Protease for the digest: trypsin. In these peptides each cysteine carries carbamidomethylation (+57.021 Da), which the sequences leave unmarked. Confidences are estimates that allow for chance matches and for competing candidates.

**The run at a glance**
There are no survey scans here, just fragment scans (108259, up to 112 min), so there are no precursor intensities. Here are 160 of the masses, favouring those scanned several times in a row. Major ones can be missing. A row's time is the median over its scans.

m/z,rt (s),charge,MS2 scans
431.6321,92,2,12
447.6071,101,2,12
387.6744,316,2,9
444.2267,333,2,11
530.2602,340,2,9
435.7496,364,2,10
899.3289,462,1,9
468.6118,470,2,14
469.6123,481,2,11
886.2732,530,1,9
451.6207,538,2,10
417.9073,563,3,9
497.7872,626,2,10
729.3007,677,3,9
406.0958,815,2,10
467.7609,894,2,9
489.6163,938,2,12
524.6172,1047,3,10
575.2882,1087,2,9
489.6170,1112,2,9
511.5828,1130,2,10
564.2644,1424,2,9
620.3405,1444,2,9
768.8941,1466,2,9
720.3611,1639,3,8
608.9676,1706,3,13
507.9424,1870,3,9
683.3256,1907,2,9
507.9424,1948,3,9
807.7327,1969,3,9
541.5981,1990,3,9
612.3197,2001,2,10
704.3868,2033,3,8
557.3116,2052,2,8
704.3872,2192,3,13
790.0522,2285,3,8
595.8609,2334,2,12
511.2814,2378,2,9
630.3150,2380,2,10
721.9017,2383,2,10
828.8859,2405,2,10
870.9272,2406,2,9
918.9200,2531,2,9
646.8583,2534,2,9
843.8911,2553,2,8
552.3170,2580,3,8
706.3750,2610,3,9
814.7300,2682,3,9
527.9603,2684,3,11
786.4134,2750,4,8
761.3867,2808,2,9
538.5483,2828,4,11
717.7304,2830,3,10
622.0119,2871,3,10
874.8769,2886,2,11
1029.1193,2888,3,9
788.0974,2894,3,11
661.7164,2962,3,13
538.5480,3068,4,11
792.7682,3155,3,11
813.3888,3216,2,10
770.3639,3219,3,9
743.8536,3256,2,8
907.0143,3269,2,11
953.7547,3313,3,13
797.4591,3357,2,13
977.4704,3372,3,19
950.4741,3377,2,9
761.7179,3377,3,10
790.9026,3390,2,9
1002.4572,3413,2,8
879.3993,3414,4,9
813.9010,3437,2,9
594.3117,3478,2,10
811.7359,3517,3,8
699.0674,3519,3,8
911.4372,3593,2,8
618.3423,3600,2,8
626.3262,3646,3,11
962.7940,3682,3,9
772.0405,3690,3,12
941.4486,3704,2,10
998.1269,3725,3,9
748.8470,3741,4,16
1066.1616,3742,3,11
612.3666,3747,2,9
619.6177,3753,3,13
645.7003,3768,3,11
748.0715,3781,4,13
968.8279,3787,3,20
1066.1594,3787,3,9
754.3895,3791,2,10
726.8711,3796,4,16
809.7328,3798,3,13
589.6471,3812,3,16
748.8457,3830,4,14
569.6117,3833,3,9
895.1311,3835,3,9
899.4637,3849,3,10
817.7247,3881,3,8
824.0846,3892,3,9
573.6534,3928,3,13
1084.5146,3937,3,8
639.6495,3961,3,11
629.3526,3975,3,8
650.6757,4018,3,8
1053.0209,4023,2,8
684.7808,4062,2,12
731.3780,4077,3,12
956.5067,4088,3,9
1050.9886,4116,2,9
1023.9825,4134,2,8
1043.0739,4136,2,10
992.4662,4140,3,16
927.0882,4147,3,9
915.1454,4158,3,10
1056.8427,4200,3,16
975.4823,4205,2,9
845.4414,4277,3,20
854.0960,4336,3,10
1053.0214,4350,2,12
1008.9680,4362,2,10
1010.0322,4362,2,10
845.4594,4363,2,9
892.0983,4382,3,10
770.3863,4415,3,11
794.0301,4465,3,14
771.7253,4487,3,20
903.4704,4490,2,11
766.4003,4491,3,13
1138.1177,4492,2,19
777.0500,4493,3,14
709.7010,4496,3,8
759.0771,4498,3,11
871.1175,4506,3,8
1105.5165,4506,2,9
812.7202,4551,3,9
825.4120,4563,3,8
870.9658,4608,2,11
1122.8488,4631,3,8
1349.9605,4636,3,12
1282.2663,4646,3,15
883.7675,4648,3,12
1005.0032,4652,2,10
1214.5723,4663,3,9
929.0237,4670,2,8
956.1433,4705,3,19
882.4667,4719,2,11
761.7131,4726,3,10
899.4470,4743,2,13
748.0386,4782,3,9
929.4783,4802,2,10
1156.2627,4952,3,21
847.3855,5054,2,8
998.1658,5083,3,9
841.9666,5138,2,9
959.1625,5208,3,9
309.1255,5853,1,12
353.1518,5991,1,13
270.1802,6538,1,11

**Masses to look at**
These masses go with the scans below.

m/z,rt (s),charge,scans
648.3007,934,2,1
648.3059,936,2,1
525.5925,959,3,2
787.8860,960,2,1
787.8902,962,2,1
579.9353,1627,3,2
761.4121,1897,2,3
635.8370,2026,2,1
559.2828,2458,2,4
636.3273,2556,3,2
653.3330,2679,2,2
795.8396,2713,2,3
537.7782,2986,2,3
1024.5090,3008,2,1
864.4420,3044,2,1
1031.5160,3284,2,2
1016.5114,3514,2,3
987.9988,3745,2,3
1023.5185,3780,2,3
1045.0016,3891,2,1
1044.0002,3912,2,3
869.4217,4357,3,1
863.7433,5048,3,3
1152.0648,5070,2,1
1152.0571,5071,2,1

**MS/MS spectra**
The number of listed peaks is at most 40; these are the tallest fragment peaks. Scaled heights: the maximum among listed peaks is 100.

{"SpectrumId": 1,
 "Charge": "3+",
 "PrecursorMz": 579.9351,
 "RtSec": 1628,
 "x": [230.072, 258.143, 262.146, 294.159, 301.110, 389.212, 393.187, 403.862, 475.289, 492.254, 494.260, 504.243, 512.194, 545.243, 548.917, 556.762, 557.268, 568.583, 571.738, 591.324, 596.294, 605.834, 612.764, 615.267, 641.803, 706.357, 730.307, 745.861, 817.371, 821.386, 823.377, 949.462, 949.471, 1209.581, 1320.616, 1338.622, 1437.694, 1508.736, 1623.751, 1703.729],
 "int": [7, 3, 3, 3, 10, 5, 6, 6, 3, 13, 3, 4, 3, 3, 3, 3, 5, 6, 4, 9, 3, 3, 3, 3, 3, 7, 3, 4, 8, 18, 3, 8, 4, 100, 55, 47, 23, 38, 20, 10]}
Marked peaks:
y2 262.146
y3 393.187
y4 492.254
y5 591.324
y6 706.357
y7 821.386
y8 949.471
y9^2+ 556.762
y10 1209.581
y11 1338.622
y12 1437.694
y13 1508.736
y14 1623.751
b2 230.072
b3 301.110
y10-H2O^2+ 596.294
y11-H2O 1320.616
y13-H2O^2+ 745.861
b5-NH3 512.194
b11-NH3^2+ 615.267
b13-NH3^2+ 730.307
internal PYK 389.212
internal PYKD 504.243
Best hit: NDAVEPYKDDVVMSR (prob. 0.99)

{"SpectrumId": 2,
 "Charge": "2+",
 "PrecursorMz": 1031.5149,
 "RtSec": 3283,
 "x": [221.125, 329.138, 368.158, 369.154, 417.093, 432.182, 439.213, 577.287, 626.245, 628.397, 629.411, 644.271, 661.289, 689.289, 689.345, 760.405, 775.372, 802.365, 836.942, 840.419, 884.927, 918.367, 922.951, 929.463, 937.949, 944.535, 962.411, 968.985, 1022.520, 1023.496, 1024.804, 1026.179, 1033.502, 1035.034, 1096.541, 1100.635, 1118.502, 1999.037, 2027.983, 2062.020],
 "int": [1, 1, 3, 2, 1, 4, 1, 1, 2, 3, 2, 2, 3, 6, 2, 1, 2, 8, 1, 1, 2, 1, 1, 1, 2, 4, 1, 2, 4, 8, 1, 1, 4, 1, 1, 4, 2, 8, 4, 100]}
Marked peaks: -
Best hit: unidentified

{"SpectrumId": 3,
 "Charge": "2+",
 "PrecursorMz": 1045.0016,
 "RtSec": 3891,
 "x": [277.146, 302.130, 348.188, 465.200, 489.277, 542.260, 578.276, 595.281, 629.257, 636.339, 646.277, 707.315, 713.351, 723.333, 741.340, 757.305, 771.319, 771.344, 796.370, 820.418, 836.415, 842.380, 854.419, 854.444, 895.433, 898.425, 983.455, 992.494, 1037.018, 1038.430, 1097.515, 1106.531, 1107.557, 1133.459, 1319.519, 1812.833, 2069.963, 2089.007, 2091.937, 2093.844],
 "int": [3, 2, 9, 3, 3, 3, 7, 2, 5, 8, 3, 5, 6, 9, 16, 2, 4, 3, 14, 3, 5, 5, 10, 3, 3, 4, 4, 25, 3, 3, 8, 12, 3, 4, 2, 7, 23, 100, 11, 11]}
Marked peaks:
y4 489.277
y5 636.339
y6 796.370
y7 895.433
y8 992.494
y9 1106.531
y15 1812.833
b3 348.188
b5 578.276
b6 741.340
b7 854.419
b8 983.455
b9 1097.515
y15-NH3^2+ 898.425
b6-H2O 723.333
b7-H2O 836.415
internal AET 302.130
Best hit: YIAETYLENPVCFNTVR (prob. 0.99)

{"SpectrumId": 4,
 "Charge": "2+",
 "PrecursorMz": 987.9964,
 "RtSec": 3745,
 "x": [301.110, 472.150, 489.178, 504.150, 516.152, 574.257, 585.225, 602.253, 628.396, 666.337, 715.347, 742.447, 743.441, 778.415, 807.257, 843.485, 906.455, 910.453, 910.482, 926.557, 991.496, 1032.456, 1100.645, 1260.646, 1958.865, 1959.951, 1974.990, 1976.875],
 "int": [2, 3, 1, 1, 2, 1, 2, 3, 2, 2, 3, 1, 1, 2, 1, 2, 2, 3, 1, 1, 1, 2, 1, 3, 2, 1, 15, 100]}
Marked peaks:
y6 628.396
y7 742.447
y8 843.485
y11 1100.645
y12 1260.646
b3 301.110
b5 489.178
b6 602.253
b7 715.347
b5-NH3 472.150
b6-NH3 585.225
a6 574.257
precursor 1974.990
Best hit: ANDMGIICGVTTNPSLIAK (prob. 0.90)

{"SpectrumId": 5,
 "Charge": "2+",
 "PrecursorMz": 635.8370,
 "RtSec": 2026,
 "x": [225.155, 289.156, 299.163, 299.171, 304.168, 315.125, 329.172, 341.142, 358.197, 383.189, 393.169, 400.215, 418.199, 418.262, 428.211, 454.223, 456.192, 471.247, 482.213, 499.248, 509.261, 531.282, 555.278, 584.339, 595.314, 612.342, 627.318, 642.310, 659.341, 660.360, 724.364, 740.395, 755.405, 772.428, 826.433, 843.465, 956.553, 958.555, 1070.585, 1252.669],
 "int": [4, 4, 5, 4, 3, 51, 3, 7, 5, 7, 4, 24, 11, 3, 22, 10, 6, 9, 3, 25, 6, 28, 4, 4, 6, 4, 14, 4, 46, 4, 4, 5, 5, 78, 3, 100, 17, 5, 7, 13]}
Marked peaks:
y2 289.156
y3 418.199
y4 531.282
y5 659.341
y6 772.428
y7 843.465
y8 956.553
y9 1070.585
b3 315.125
b4 428.211
b5 499.248
b6 612.342
b7 740.395
y5-NH3 642.310
y6-NH3 755.405
y7-NH3 826.433
b5-NH3 482.213
b6-NH3 595.314
a4 400.215
a6 584.339
precursor-NH3^2+ 627.318
internal NIA 299.171
Best hit: AENIALQLENR (prob. 0.99)

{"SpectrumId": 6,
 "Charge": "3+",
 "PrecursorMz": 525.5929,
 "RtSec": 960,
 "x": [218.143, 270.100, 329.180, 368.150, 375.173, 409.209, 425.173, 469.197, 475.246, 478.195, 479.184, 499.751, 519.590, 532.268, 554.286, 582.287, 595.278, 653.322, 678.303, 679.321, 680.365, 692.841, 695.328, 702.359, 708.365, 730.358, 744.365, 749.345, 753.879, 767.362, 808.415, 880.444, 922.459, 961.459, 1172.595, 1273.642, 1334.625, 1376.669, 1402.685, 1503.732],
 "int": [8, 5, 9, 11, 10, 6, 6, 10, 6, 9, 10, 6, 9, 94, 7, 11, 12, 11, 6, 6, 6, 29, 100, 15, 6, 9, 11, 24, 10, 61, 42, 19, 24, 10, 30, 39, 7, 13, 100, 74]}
Marked peaks:
y4 475.246
y5 532.268
y6 695.328
y7 808.415
y8 922.459
y10 1172.595
y11 1273.642
y12 1402.685
y13 1503.732
b6 653.322
b7 767.362
b8 880.444
b12^2+ 679.321
y3-H2O 329.180
y6-NH3 678.303
y12-H2O^2+ 692.841
b7-H2O 749.345
precursor-H2O^3+ 519.590
internal TETH 469.197
Best hit: ATETHLNIYGQEAK (prob. 0.99)

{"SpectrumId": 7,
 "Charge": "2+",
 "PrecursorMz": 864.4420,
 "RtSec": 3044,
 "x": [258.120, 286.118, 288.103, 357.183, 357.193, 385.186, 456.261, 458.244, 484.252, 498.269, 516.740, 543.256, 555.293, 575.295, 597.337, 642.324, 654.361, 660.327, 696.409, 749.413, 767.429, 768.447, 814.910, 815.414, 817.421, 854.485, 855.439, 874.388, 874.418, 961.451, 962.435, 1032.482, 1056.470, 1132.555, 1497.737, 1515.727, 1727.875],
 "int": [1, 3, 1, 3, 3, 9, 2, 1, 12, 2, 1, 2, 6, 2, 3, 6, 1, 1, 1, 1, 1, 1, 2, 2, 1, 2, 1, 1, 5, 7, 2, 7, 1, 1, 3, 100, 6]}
Marked peaks:
y5 575.295
y8 874.418
y9 961.451
y10 1032.482
y10^2+ 516.740
y15 1515.727
y16^2+ 814.910
b5 498.269
b6 597.337
b7 696.409
b9 854.485
y15-H2O 1497.737
precursor-H2O^2+ 855.439
precursor 1727.875
internal PGMV 385.186
internal PGMVVA 555.293
y16^2+ iso1 815.414
Best hit: VIPGMVVASPSDDIEAK (prob. 0.99)

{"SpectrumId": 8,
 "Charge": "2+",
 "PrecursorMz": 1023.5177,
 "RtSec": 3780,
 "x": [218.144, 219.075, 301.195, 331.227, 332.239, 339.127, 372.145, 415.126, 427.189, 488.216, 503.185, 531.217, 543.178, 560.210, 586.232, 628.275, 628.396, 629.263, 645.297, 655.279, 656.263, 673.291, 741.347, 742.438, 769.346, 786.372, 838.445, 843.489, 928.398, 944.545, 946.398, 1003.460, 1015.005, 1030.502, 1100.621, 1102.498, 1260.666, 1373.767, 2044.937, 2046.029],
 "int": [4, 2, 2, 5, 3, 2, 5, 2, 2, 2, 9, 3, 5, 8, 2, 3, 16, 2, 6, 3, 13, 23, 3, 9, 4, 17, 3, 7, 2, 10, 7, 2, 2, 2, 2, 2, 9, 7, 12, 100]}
Marked peaks: -
Best hit: none found

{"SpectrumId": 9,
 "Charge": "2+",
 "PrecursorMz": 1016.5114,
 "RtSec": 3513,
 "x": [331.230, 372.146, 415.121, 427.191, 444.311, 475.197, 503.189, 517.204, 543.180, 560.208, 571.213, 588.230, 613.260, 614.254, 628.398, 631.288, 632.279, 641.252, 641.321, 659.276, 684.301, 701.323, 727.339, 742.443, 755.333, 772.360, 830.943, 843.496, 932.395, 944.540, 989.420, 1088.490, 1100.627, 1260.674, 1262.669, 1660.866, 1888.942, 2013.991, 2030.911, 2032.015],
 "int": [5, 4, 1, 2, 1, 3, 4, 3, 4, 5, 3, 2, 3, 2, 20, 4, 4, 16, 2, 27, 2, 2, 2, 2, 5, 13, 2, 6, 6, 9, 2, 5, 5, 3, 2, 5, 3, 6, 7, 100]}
Marked peaks:
y3 331.230
y4 444.311
y6 628.398
y7 742.443
y8 843.496
y9 944.540
y11 1100.627
y12 1260.674
y16 1660.866
y16^2+ 830.943
b4 372.146
b5 503.189
b6 560.208
b7 659.276
b8 772.360
b9 932.395
b10 989.420
b11 1088.490
b6-NH3 543.180
b8-NH3 755.333
a5 475.197
a7 631.288
precursor 2032.015
Best hit: AANDMGVICGVTTNPSLIAK (prob. 0.99)

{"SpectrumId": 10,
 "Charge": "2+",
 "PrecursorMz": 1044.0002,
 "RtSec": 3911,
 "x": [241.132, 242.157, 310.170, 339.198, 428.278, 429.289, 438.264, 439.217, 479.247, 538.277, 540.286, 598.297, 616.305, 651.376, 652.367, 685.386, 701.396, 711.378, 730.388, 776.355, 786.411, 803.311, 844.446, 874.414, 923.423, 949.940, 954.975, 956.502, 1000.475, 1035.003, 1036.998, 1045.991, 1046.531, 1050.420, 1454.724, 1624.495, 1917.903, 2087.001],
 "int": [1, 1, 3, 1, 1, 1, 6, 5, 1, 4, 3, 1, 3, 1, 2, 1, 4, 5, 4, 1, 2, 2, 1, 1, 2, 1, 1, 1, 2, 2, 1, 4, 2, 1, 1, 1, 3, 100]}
Marked peaks:
y2 310.170
y3 439.217
y4 538.277
y5 651.376
y17^2+ 923.423
b6 616.305
b8 786.411
y18-H2O^2+ 949.940
b5-H2O 438.264
b6-H2O 598.297
b7-H2O 711.378
precursor-H2O^2+ 1035.003
Best hit: GLATLCIGGGMGCSTIVEKY (prob. 0.90)

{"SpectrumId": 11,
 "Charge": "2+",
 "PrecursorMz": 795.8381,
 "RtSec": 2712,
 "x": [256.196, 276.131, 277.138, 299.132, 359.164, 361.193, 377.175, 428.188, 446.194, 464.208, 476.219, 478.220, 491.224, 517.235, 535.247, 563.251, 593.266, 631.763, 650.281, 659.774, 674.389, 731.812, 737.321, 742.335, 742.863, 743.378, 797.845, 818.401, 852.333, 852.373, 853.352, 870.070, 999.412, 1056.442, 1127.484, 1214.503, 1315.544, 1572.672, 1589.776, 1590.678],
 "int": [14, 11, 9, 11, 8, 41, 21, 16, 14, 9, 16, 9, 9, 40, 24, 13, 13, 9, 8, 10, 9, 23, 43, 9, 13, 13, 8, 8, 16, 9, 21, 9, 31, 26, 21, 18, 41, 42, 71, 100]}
Marked peaks:
y2 361.193
y3 476.219
y4 563.251
y5 650.281
y6 737.321
y7 852.333
y8 999.412
y9 1056.442
y10 1127.484
y11 1214.503
y12 1315.544
y13^2+ 731.812
b3 276.131
b4 377.175
b5 464.208
b6 535.247
b4-H2O 359.164
b5-H2O 446.194
b6-H2O 517.235
Best hit: GAFTSAGFDSSSDWR (prob. 0.99)

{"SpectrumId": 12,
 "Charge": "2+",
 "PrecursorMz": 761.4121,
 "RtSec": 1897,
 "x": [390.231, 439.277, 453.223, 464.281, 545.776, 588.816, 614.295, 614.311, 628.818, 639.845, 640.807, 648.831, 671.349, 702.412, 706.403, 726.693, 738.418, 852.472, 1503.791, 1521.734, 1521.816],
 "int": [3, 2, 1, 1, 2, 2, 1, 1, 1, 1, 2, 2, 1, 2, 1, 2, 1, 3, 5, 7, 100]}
Marked peaks:
y6 702.412
b9^2+ 545.776
Best hit: LIYLSDDRNITAK (prob. 0.60)

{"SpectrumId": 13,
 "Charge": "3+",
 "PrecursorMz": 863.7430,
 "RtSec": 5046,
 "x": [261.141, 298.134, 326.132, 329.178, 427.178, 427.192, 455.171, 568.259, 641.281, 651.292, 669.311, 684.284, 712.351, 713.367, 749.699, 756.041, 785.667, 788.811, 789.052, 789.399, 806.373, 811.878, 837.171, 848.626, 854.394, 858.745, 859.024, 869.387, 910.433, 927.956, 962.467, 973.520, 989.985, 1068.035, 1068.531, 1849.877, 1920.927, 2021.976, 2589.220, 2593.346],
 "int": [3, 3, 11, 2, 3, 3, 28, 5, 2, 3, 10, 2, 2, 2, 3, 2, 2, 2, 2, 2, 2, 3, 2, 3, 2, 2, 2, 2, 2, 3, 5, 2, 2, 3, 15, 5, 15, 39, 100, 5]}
Marked peaks:
y15 1849.877
y16 1920.927
y17 2021.976
y18^2+ 1068.035
b3 326.132
b4 455.171
b5 568.259
b6 669.311
b8 869.387
b6-H2O 651.292
a3 298.134
a4 427.178
precursor 2589.220
internal KAE 329.178
Best hit: (-17.03)-QDVELTAEDLHELAEQFKAEYK (prob. 0.90)

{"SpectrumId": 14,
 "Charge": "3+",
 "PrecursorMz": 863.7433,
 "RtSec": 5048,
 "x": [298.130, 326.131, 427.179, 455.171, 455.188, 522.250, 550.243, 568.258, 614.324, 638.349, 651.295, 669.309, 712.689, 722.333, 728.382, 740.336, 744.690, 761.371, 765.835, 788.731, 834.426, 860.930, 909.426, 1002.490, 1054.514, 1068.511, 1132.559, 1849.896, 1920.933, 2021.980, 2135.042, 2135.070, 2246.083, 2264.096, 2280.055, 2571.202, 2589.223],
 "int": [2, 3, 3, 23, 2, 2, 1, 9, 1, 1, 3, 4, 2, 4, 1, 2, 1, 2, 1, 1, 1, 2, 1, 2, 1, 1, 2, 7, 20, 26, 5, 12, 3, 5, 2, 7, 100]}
The same precursor as scan 13 and at about the same time. Shared peaks include scan 13's b3, b4, b5, b6, y15, y16 and y17.
Marked peaks:
y5 638.349
y14^2+ 860.930
y15 1849.896
y16 1920.933
y17 2021.980
y18 2135.070
y19 2264.096
y19^2+ 1132.559
b3 326.131
b4 455.171
b5 568.258
b6 669.309
b7 740.336
b20 2280.055
y17-H2O^2+ 1002.490
y19-H2O 2246.083
b5-H2O 550.243
b6-H2O 651.295
b7-H2O 722.333
a4 427.179
precursor 2589.223
Best hit: (-17.03)-QDVELTAEDLHELAEQFKAEYK (prob. 0.90)

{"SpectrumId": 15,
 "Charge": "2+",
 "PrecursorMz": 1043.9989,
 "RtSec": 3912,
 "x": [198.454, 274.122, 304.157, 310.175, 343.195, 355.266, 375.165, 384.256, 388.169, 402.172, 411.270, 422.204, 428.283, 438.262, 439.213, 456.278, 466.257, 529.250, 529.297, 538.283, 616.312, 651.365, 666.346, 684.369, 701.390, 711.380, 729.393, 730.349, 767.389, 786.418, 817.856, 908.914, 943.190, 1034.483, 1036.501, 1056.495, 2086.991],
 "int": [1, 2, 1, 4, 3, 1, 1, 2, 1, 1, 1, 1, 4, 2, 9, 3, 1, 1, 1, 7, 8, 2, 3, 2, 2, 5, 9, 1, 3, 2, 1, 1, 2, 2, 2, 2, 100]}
Same precursor as scan 10 and at about the same time. Recurring here: that scan's b6, b8, y2, y3, y4 and y5.
Marked peaks:
y2 310.175
y3 439.213
y4 538.283
y5 651.365
y9 1056.495
b4 343.195
b5 456.278
b6 616.312
b7 729.393
b8 786.418
b5-H2O 438.262
b7-H2O 711.380
a5 428.283
precursor 2086.991
internal TLC 375.165
Best hit: GLATLCIGGGMGCSTIVEKY (prob. 0.99)

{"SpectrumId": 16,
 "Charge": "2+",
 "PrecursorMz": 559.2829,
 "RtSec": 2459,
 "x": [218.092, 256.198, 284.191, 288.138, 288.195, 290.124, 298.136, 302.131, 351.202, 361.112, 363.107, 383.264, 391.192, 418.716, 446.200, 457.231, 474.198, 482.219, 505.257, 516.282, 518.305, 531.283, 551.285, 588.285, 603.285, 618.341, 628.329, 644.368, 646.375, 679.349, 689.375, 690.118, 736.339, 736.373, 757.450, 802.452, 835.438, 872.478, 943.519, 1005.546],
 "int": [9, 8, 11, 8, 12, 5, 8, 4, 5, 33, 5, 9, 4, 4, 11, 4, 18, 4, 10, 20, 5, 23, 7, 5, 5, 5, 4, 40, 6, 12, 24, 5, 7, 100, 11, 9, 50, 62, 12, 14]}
Marked peaks:
y4 531.283
y5 644.368
y6 757.450
y7 872.478
y8 943.519
b3 361.112
b4 474.198
a2 218.092
a4 446.200
Best hit: (+43.01)-MADILQDIR (prob. 0.85)

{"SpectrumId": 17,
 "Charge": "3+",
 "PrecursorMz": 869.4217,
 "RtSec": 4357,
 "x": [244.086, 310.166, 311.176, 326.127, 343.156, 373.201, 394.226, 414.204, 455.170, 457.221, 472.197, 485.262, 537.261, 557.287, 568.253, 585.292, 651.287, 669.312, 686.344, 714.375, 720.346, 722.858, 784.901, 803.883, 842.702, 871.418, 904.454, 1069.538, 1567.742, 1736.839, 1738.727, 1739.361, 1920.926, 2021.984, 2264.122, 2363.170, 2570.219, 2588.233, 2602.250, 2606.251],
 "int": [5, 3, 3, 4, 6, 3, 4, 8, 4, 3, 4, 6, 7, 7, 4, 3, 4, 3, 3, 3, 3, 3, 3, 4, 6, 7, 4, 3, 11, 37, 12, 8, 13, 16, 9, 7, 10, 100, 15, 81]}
Relative to scan 14, the neutral mass is about 17.04 Da heavier. Shared peaks include that scan's y16, y17 and y19. Shifted by that mass: that scan's b3 to 343.156, b4 to 472.197, b5 to 585.292, b6 to 686.344.
Marked peaks:
y9^2+ 557.287
y16 1920.926
y17 2021.984
y19 2264.122
y20 2363.170
b3 343.156
b4 472.197
b5 585.292
b6 686.344
b4-NH3 455.170
b5-NH3 568.253
b6-NH3 669.312
precursor 2606.251
Best hit: QDVELTAEDLHELAEQFKAEYK (prob. 0.90)

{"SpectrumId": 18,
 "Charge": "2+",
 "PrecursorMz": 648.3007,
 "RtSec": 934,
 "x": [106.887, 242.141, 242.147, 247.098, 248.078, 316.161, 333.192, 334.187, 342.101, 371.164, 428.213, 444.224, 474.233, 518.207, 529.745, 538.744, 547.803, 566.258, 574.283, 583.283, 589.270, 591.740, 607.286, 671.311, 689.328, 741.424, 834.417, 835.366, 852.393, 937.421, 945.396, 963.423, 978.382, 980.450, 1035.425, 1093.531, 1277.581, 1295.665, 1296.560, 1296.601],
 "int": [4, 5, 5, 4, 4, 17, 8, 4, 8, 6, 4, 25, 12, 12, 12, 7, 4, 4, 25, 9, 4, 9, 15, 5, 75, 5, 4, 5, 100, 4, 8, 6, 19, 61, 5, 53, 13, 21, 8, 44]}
Marked peaks:
y4 474.233
y6 689.328
y7 852.393
y8 980.450
y9 1093.531
b4 444.224
b5 607.286
y6-H2O 671.311
y7-NH3 835.366
y8-NH3 963.423
b5-H2O 589.270
internal LQ 242.147
Best hit: MALQYNTNQGR (prob. 0.99)

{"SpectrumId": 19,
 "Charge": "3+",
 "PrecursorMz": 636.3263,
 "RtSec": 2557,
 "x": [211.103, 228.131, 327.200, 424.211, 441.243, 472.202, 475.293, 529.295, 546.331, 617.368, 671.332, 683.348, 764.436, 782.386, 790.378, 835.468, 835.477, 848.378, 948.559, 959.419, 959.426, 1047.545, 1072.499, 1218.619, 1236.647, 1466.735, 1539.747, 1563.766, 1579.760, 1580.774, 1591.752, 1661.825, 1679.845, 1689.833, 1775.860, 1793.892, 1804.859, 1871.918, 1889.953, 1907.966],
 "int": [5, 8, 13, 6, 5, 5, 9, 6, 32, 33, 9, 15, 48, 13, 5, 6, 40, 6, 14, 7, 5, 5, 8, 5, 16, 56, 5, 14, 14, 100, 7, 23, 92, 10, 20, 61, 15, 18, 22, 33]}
Marked peaks:
y4 475.293
y5 546.331
y6 617.368
y7 764.436
y8 835.477
y9 948.559
y11 1236.647
y12^2+ 683.348
y13 1466.735
y14 1580.774
y15 1679.845
y16 1793.892
b2 228.131
b3 327.200
b4 441.243
b6 671.332
b8 959.426
b9 1072.499
y11-H2O 1218.619
y14-NH3 1563.766
y14-NH3^2+ 782.386
y15-H2O 1661.825
y16-H2O 1775.860
b2-NH3 211.103
b4-NH3 424.211
Best hit: INVNTECQLAFAAATRK (prob. 0.99)

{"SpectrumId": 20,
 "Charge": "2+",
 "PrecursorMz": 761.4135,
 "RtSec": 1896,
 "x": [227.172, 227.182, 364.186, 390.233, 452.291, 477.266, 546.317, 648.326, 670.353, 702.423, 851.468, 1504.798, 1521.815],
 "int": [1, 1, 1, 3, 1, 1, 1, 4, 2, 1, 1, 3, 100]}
Marked peaks:
y5 546.317
y11^2+ 648.326
b2 227.172
b3 390.233
precursor 1521.815
Best hit: LIYLSDDRNITAK (prob. 0.90)

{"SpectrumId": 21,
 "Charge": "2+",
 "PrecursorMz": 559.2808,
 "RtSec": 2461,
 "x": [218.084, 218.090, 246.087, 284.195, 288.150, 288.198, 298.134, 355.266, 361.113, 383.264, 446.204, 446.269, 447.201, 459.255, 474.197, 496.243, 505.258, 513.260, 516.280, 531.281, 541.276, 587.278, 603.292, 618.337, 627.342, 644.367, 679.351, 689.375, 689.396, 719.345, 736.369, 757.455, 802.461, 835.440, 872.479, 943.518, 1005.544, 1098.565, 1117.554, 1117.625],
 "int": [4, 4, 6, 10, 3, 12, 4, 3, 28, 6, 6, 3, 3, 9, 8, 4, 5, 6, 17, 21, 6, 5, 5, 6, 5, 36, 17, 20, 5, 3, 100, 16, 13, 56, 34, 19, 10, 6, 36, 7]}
The same precursor as scan 16 and at about the same time. The peaks in common include that scan's b3, b4, y4, y5, y6, y7 and y8.
Marked peaks:
y2 288.198
y4 531.281
y5 644.367
y6 757.455
y7 872.479
y8 943.518
b2 246.087
b3 361.113
b4 474.197
b5 587.278
y5-NH3 627.342
a2 218.090
a4 446.204
precursor 1117.554
Best hit: (+43.01)-MADILQDIR (prob. 0.85)

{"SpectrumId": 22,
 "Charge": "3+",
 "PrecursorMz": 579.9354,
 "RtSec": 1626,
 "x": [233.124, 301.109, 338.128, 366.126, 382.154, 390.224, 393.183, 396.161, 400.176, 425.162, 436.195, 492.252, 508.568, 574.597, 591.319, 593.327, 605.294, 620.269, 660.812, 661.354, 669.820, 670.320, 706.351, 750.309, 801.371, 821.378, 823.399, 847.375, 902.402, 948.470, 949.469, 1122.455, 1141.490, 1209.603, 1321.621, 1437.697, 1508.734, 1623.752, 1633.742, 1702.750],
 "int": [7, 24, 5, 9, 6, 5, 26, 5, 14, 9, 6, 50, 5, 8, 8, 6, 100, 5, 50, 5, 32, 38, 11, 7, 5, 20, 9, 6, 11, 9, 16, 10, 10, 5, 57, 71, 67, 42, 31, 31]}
The same precursor as scan 1 and at about the same time. The peaks in common include that scan's y5, y6, y7, y8, y10, y12, y13 and y14.
Marked peaks:
y3 393.183
y4 492.252
y5 591.319
y6 706.351
y7 821.378
y8 949.469
y10 1209.603
y10^2+ 605.294
y11^2+ 669.820
y12 1437.697
y13 1508.734
y14 1623.752
b3 301.109
b4 400.176
y11-NH3 1321.621
y11-H2O^2+ 660.812
y11^2+ iso1 670.320
Best hit: NDAVEPYKDDVVMSR (prob. 0.99)

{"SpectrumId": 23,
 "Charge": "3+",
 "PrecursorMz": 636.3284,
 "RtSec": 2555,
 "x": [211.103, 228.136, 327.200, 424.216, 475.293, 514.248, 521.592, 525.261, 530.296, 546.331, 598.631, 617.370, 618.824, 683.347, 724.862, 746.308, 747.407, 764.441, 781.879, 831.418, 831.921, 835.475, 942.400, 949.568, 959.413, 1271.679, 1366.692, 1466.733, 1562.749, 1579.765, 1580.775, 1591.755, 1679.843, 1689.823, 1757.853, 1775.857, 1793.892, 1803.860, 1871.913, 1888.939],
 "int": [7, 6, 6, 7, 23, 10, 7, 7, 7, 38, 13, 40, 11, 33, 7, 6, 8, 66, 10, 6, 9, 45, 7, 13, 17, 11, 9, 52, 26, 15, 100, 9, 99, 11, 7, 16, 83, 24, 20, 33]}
The same precursor as scan 19 and at about the same time. The peaks in common include scan 19's y6, y7, y8, y12^2+, y13, y14, y15 and y16.
Marked peaks:
y4 475.293
y5 546.331
y6 617.370
y7 764.441
y8 835.475
y11^2+ 618.824
y12^2+ 683.347
y13 1466.733
y14 1580.775
y15 1679.843
y16 1793.892
y16^3+ 598.631
b2 228.136
b3 327.200
b8 959.413
y7-NH3 747.407
y10-NH3^2+ 530.296
y13-H2O^2+ 724.862
y14-H2O 1562.749
y14-H2O^2+ 781.879
y15-H2O^2+ 831.418
y15-NH3^2+ 831.921
y16-H2O 1775.857
b2-NH3 211.103
b4-NH3 424.216
b5-NH3 525.261
b8-NH3 942.400
Best hit: INVNTECQLAFAAATRK (prob. 0.99)

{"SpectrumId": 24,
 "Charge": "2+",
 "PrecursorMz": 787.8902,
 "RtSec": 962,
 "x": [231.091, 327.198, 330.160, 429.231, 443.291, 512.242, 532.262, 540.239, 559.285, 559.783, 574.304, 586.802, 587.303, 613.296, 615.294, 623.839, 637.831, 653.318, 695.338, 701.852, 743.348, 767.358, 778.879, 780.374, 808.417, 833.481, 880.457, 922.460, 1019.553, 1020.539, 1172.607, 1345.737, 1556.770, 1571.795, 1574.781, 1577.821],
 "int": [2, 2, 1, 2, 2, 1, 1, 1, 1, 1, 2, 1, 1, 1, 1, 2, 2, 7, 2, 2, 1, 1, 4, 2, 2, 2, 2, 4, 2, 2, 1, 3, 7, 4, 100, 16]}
Same neutral mass as scan 6, at another charge and at about the same time. The peaks in common include that scan's b6, b7, b8, y5, y6, y7, y8 and y10.
Marked peaks:
y5 532.262
y6 695.338
y7 808.417
y8 922.460
y10 1172.607
y10^2+ 586.802
y12^2+ 701.852
b5 540.239
b6 653.318
b7 767.358
b8 880.457
y3-NH3 330.160
a5 512.242
precursor-H2O^2+ 778.879
precursor 1574.781
y10^2+ iso1 587.303
Best hit: ATETHLNIYGQEAK (prob. 0.99)

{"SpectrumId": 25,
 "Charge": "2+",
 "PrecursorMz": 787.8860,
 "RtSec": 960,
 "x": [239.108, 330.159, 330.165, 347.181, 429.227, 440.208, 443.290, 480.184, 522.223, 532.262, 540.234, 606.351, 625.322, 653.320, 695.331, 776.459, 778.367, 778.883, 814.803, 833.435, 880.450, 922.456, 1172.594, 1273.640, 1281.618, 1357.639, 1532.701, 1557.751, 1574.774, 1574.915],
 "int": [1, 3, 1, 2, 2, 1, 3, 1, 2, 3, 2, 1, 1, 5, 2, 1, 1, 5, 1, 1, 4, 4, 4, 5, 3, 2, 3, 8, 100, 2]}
The same neutral mass as scan 6, in a different charge state and at about the same time. Recurring here: that scan's b6, b8, y5, y6, y8, y10 and y11.
Marked peaks:
y5 532.262
y6 695.331
y8 922.456
y10 1172.594
y11 1273.640
b5 540.234
b6 653.320
b8 880.450
b12 1357.639
y3-NH3 330.165
b5-H2O 522.223
a6 625.322
precursor-H2O^2+ 778.883
precursor 1574.774
Best hit: ATETHLNIYGQEAK (prob. 0.99)

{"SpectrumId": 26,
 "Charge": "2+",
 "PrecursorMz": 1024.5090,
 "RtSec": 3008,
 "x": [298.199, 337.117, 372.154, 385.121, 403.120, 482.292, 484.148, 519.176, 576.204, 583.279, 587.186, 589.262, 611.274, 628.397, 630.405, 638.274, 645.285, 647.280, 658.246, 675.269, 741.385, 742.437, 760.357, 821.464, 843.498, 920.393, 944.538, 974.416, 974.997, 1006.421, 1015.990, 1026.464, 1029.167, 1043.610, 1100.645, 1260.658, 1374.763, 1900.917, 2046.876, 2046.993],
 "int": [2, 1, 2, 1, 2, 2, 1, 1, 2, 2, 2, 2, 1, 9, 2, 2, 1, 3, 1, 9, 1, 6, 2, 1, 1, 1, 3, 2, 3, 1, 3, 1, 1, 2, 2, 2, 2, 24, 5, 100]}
Relative to scan 9, the neutral mass is about 16.00 Da heavier. Shared peaks include that scan's b4, y6, y7, y8, y9, y11 and y12. Shifted by that mass: scan 9's b6 to 576.204, b7 to 675.269.
Marked peaks:
y6 628.397
y7 742.437
y8 843.498
y9 944.538
y10 1043.610
y11 1100.645
y12 1260.658
b4 372.154
b6 576.204
b7 675.269
b7-CH4SO 611.274
b7-NH3 658.246
a7 647.280
precursor-NH3^2+ 1015.990
Best hit: AANDM(+15.99)GVICGVTTNPSLIAK (prob. 0.99)

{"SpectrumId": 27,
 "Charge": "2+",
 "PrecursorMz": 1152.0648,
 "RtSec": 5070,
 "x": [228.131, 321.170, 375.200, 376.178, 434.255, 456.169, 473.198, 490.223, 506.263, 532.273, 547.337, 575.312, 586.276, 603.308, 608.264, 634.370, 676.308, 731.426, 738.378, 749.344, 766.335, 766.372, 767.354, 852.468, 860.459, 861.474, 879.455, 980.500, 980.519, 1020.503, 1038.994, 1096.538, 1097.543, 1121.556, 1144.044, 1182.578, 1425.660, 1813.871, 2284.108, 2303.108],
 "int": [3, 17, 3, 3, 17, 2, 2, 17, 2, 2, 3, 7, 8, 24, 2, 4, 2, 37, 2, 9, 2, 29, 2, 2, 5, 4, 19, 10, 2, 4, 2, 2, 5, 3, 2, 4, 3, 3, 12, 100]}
Marked peaks:
y3 321.170
y4 434.255
y5 547.337
y6 634.370
y7 731.426
y8 860.459
y9 1020.503
y10 1121.556
y16 1813.871
b2 228.131
b3 375.200
b4 490.223
b5 603.308
b6 766.372
b7 879.455
b8 980.500
b10 1182.578
b4-NH3 473.198
b5-NH3 586.276
b6-NH3 749.344
a5 575.312
a6 738.378
Best hit: NLFDLYITDSTCEPSLLSSK (prob. 0.90)

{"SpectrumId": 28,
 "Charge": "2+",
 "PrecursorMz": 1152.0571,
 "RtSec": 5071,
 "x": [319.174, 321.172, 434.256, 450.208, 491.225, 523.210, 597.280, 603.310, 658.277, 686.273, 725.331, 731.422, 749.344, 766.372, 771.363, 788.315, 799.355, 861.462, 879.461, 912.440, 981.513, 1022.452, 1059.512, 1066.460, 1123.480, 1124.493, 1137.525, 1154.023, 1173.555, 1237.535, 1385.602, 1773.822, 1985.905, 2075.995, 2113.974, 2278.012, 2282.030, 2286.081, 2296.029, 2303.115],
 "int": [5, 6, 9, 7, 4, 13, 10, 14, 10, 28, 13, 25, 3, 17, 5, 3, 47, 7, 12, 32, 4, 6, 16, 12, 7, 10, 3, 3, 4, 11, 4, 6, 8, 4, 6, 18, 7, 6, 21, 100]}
The same precursor as scan 27 and at about the same time. The peaks in common include scan 27's b5, b6, b7, y3, y4 and y7.
Marked peaks:
y3 321.172
y4 434.256
y7 731.422
y18 2075.995
b5 603.310
b6 766.372
b7 879.461
b6-NH3 749.344
b7-H2O 861.462
Best hit: NLFDLYITDSTCEPSLLSSK (prob. 0.90)

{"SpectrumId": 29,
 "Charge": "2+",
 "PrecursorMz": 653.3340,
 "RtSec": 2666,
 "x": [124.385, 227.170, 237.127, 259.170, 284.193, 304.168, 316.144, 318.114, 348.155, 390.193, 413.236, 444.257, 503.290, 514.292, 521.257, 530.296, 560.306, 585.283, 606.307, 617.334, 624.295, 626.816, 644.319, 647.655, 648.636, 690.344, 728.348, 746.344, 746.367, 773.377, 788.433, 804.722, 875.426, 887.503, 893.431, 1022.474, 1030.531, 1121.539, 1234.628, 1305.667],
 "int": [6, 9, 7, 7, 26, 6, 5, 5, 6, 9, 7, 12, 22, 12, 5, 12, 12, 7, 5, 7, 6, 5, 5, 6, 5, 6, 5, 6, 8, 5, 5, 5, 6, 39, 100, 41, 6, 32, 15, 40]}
Marked peaks:
y3 390.193
y4 503.290
y5 617.334
y6 746.367
y7 893.431
y8 1022.474
y9 1121.539
y10 1234.628
b3 284.193
b4 413.236
b5 560.306
y6-H2O 728.348
y7-H2O 875.426
precursor 1305.667
Best hit: ALVEFENLDQK (prob. 0.99)

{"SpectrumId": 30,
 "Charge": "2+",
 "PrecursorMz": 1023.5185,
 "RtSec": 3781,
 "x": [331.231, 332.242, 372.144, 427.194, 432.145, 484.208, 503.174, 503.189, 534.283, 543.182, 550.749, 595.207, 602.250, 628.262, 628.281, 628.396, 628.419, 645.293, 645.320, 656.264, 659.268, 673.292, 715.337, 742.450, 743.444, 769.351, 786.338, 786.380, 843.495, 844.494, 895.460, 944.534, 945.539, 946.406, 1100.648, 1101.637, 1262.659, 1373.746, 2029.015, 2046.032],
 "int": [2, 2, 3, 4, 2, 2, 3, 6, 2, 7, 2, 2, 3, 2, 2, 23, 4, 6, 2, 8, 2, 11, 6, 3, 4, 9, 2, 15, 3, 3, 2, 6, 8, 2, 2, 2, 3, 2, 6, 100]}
Marked peaks: -
Best hit: no reliable match

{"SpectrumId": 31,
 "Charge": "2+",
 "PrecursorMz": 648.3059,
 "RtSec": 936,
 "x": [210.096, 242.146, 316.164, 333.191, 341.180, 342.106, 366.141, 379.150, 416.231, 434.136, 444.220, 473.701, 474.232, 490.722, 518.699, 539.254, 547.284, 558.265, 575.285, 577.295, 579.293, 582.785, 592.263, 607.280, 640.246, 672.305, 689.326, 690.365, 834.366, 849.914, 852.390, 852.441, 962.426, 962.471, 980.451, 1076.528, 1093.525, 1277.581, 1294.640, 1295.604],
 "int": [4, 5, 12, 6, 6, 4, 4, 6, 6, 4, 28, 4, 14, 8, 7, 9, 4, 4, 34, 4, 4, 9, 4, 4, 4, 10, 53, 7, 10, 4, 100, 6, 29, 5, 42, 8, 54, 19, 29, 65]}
Same precursor as scan 18 and at about the same time. Recurring here: that scan's b4, b5, y4, y6, y7, y8 and y9.
Marked peaks:
y4 474.232
y5 575.285
y6 689.326
y7 852.390
y8 980.451
y8^2+ 490.722
y9 1093.525
y10^2+ 582.785
b3 316.164
b4 444.220
b5 607.280
y5-NH3 558.265
y6-NH3 672.305
y7-H2O 834.366
y8-H2O 962.426
a4 416.231
a5 579.293
precursor 1295.604
internal LQ 242.146
Best hit: MALQYNTNQGR (prob. 0.99)

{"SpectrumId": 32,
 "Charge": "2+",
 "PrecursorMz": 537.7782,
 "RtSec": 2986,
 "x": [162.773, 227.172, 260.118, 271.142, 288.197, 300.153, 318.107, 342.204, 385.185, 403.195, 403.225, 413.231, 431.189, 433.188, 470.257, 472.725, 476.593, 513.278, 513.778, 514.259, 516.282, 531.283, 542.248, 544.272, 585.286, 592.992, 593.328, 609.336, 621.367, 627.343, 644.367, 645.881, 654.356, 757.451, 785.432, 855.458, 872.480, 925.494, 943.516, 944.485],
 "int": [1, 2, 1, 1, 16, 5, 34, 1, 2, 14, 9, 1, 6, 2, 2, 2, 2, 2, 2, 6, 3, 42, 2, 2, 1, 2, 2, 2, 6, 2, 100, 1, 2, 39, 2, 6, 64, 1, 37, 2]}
Compared with scan 21, the neutral mass is about 43.01 Da lighter. Recurring here: scan 21's y2, y4, y5, y6, y7 and y8. Moved by the same mass: that scan's b3 to 318.107, b4 to 431.189, b5 to 544.272.
Marked peaks:
y2 288.197
y3 403.225
y4 531.283
y5 644.367
y6 757.451
y7 872.480
y8 943.516
b3 318.107
b4 431.189
b5 544.272
y4-H2O 513.278
y4-NH3 514.259
y5-NH3 627.343
y7-NH3 855.458
y8-H2O 925.494
a4 403.195
a5 516.282
internal IL 227.172
internal ADI 300.153
internal DILQ 470.257
Best hit: MADILQDIR (prob. 0.99)

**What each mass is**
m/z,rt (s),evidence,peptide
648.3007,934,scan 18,MALQYNTNQGR
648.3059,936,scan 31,MALQYNTNQGR
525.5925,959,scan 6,ATETHLNIYGQEAK
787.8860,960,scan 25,ATETHLNIYGQEAK
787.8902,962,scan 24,ATETHLNIYGQEAK
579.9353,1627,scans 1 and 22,NDAVEPYKDDVVMSR
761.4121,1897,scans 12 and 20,LIYLSDDRNITAK
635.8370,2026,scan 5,AENIALQLENR
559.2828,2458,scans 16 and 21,(+43.01)-MADILQDIR
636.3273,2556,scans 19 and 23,INVNTECQLAFAAATRK
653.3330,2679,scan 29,ALVEFENLDQK
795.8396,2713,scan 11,GAFTSAGFDSSSDWR
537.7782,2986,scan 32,MADILQDIR
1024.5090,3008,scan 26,AANDM(+15.99)GVICGVTTNPSLIAK
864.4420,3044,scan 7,VIPGMVVASPSDDIEAK
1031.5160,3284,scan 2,no label
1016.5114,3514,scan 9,AANDMGVICGVTTNPSLIAK
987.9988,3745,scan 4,ANDMGIICGVTTNPSLIAK
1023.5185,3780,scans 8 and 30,no label
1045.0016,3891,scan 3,YIAETYLENPVCFNTVR
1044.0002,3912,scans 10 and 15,GLATLCIGGGMGCSTIVEKY
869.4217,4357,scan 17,QDVELTAEDLHELAEQFKAEYK
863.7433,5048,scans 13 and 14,(-17.03)-QDVELTAEDLHELAEQFKAEYK
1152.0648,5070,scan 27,NLFDLYITDSTCEPSLLSSK
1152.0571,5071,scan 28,NLFDLYITDSTCEPSLLSSK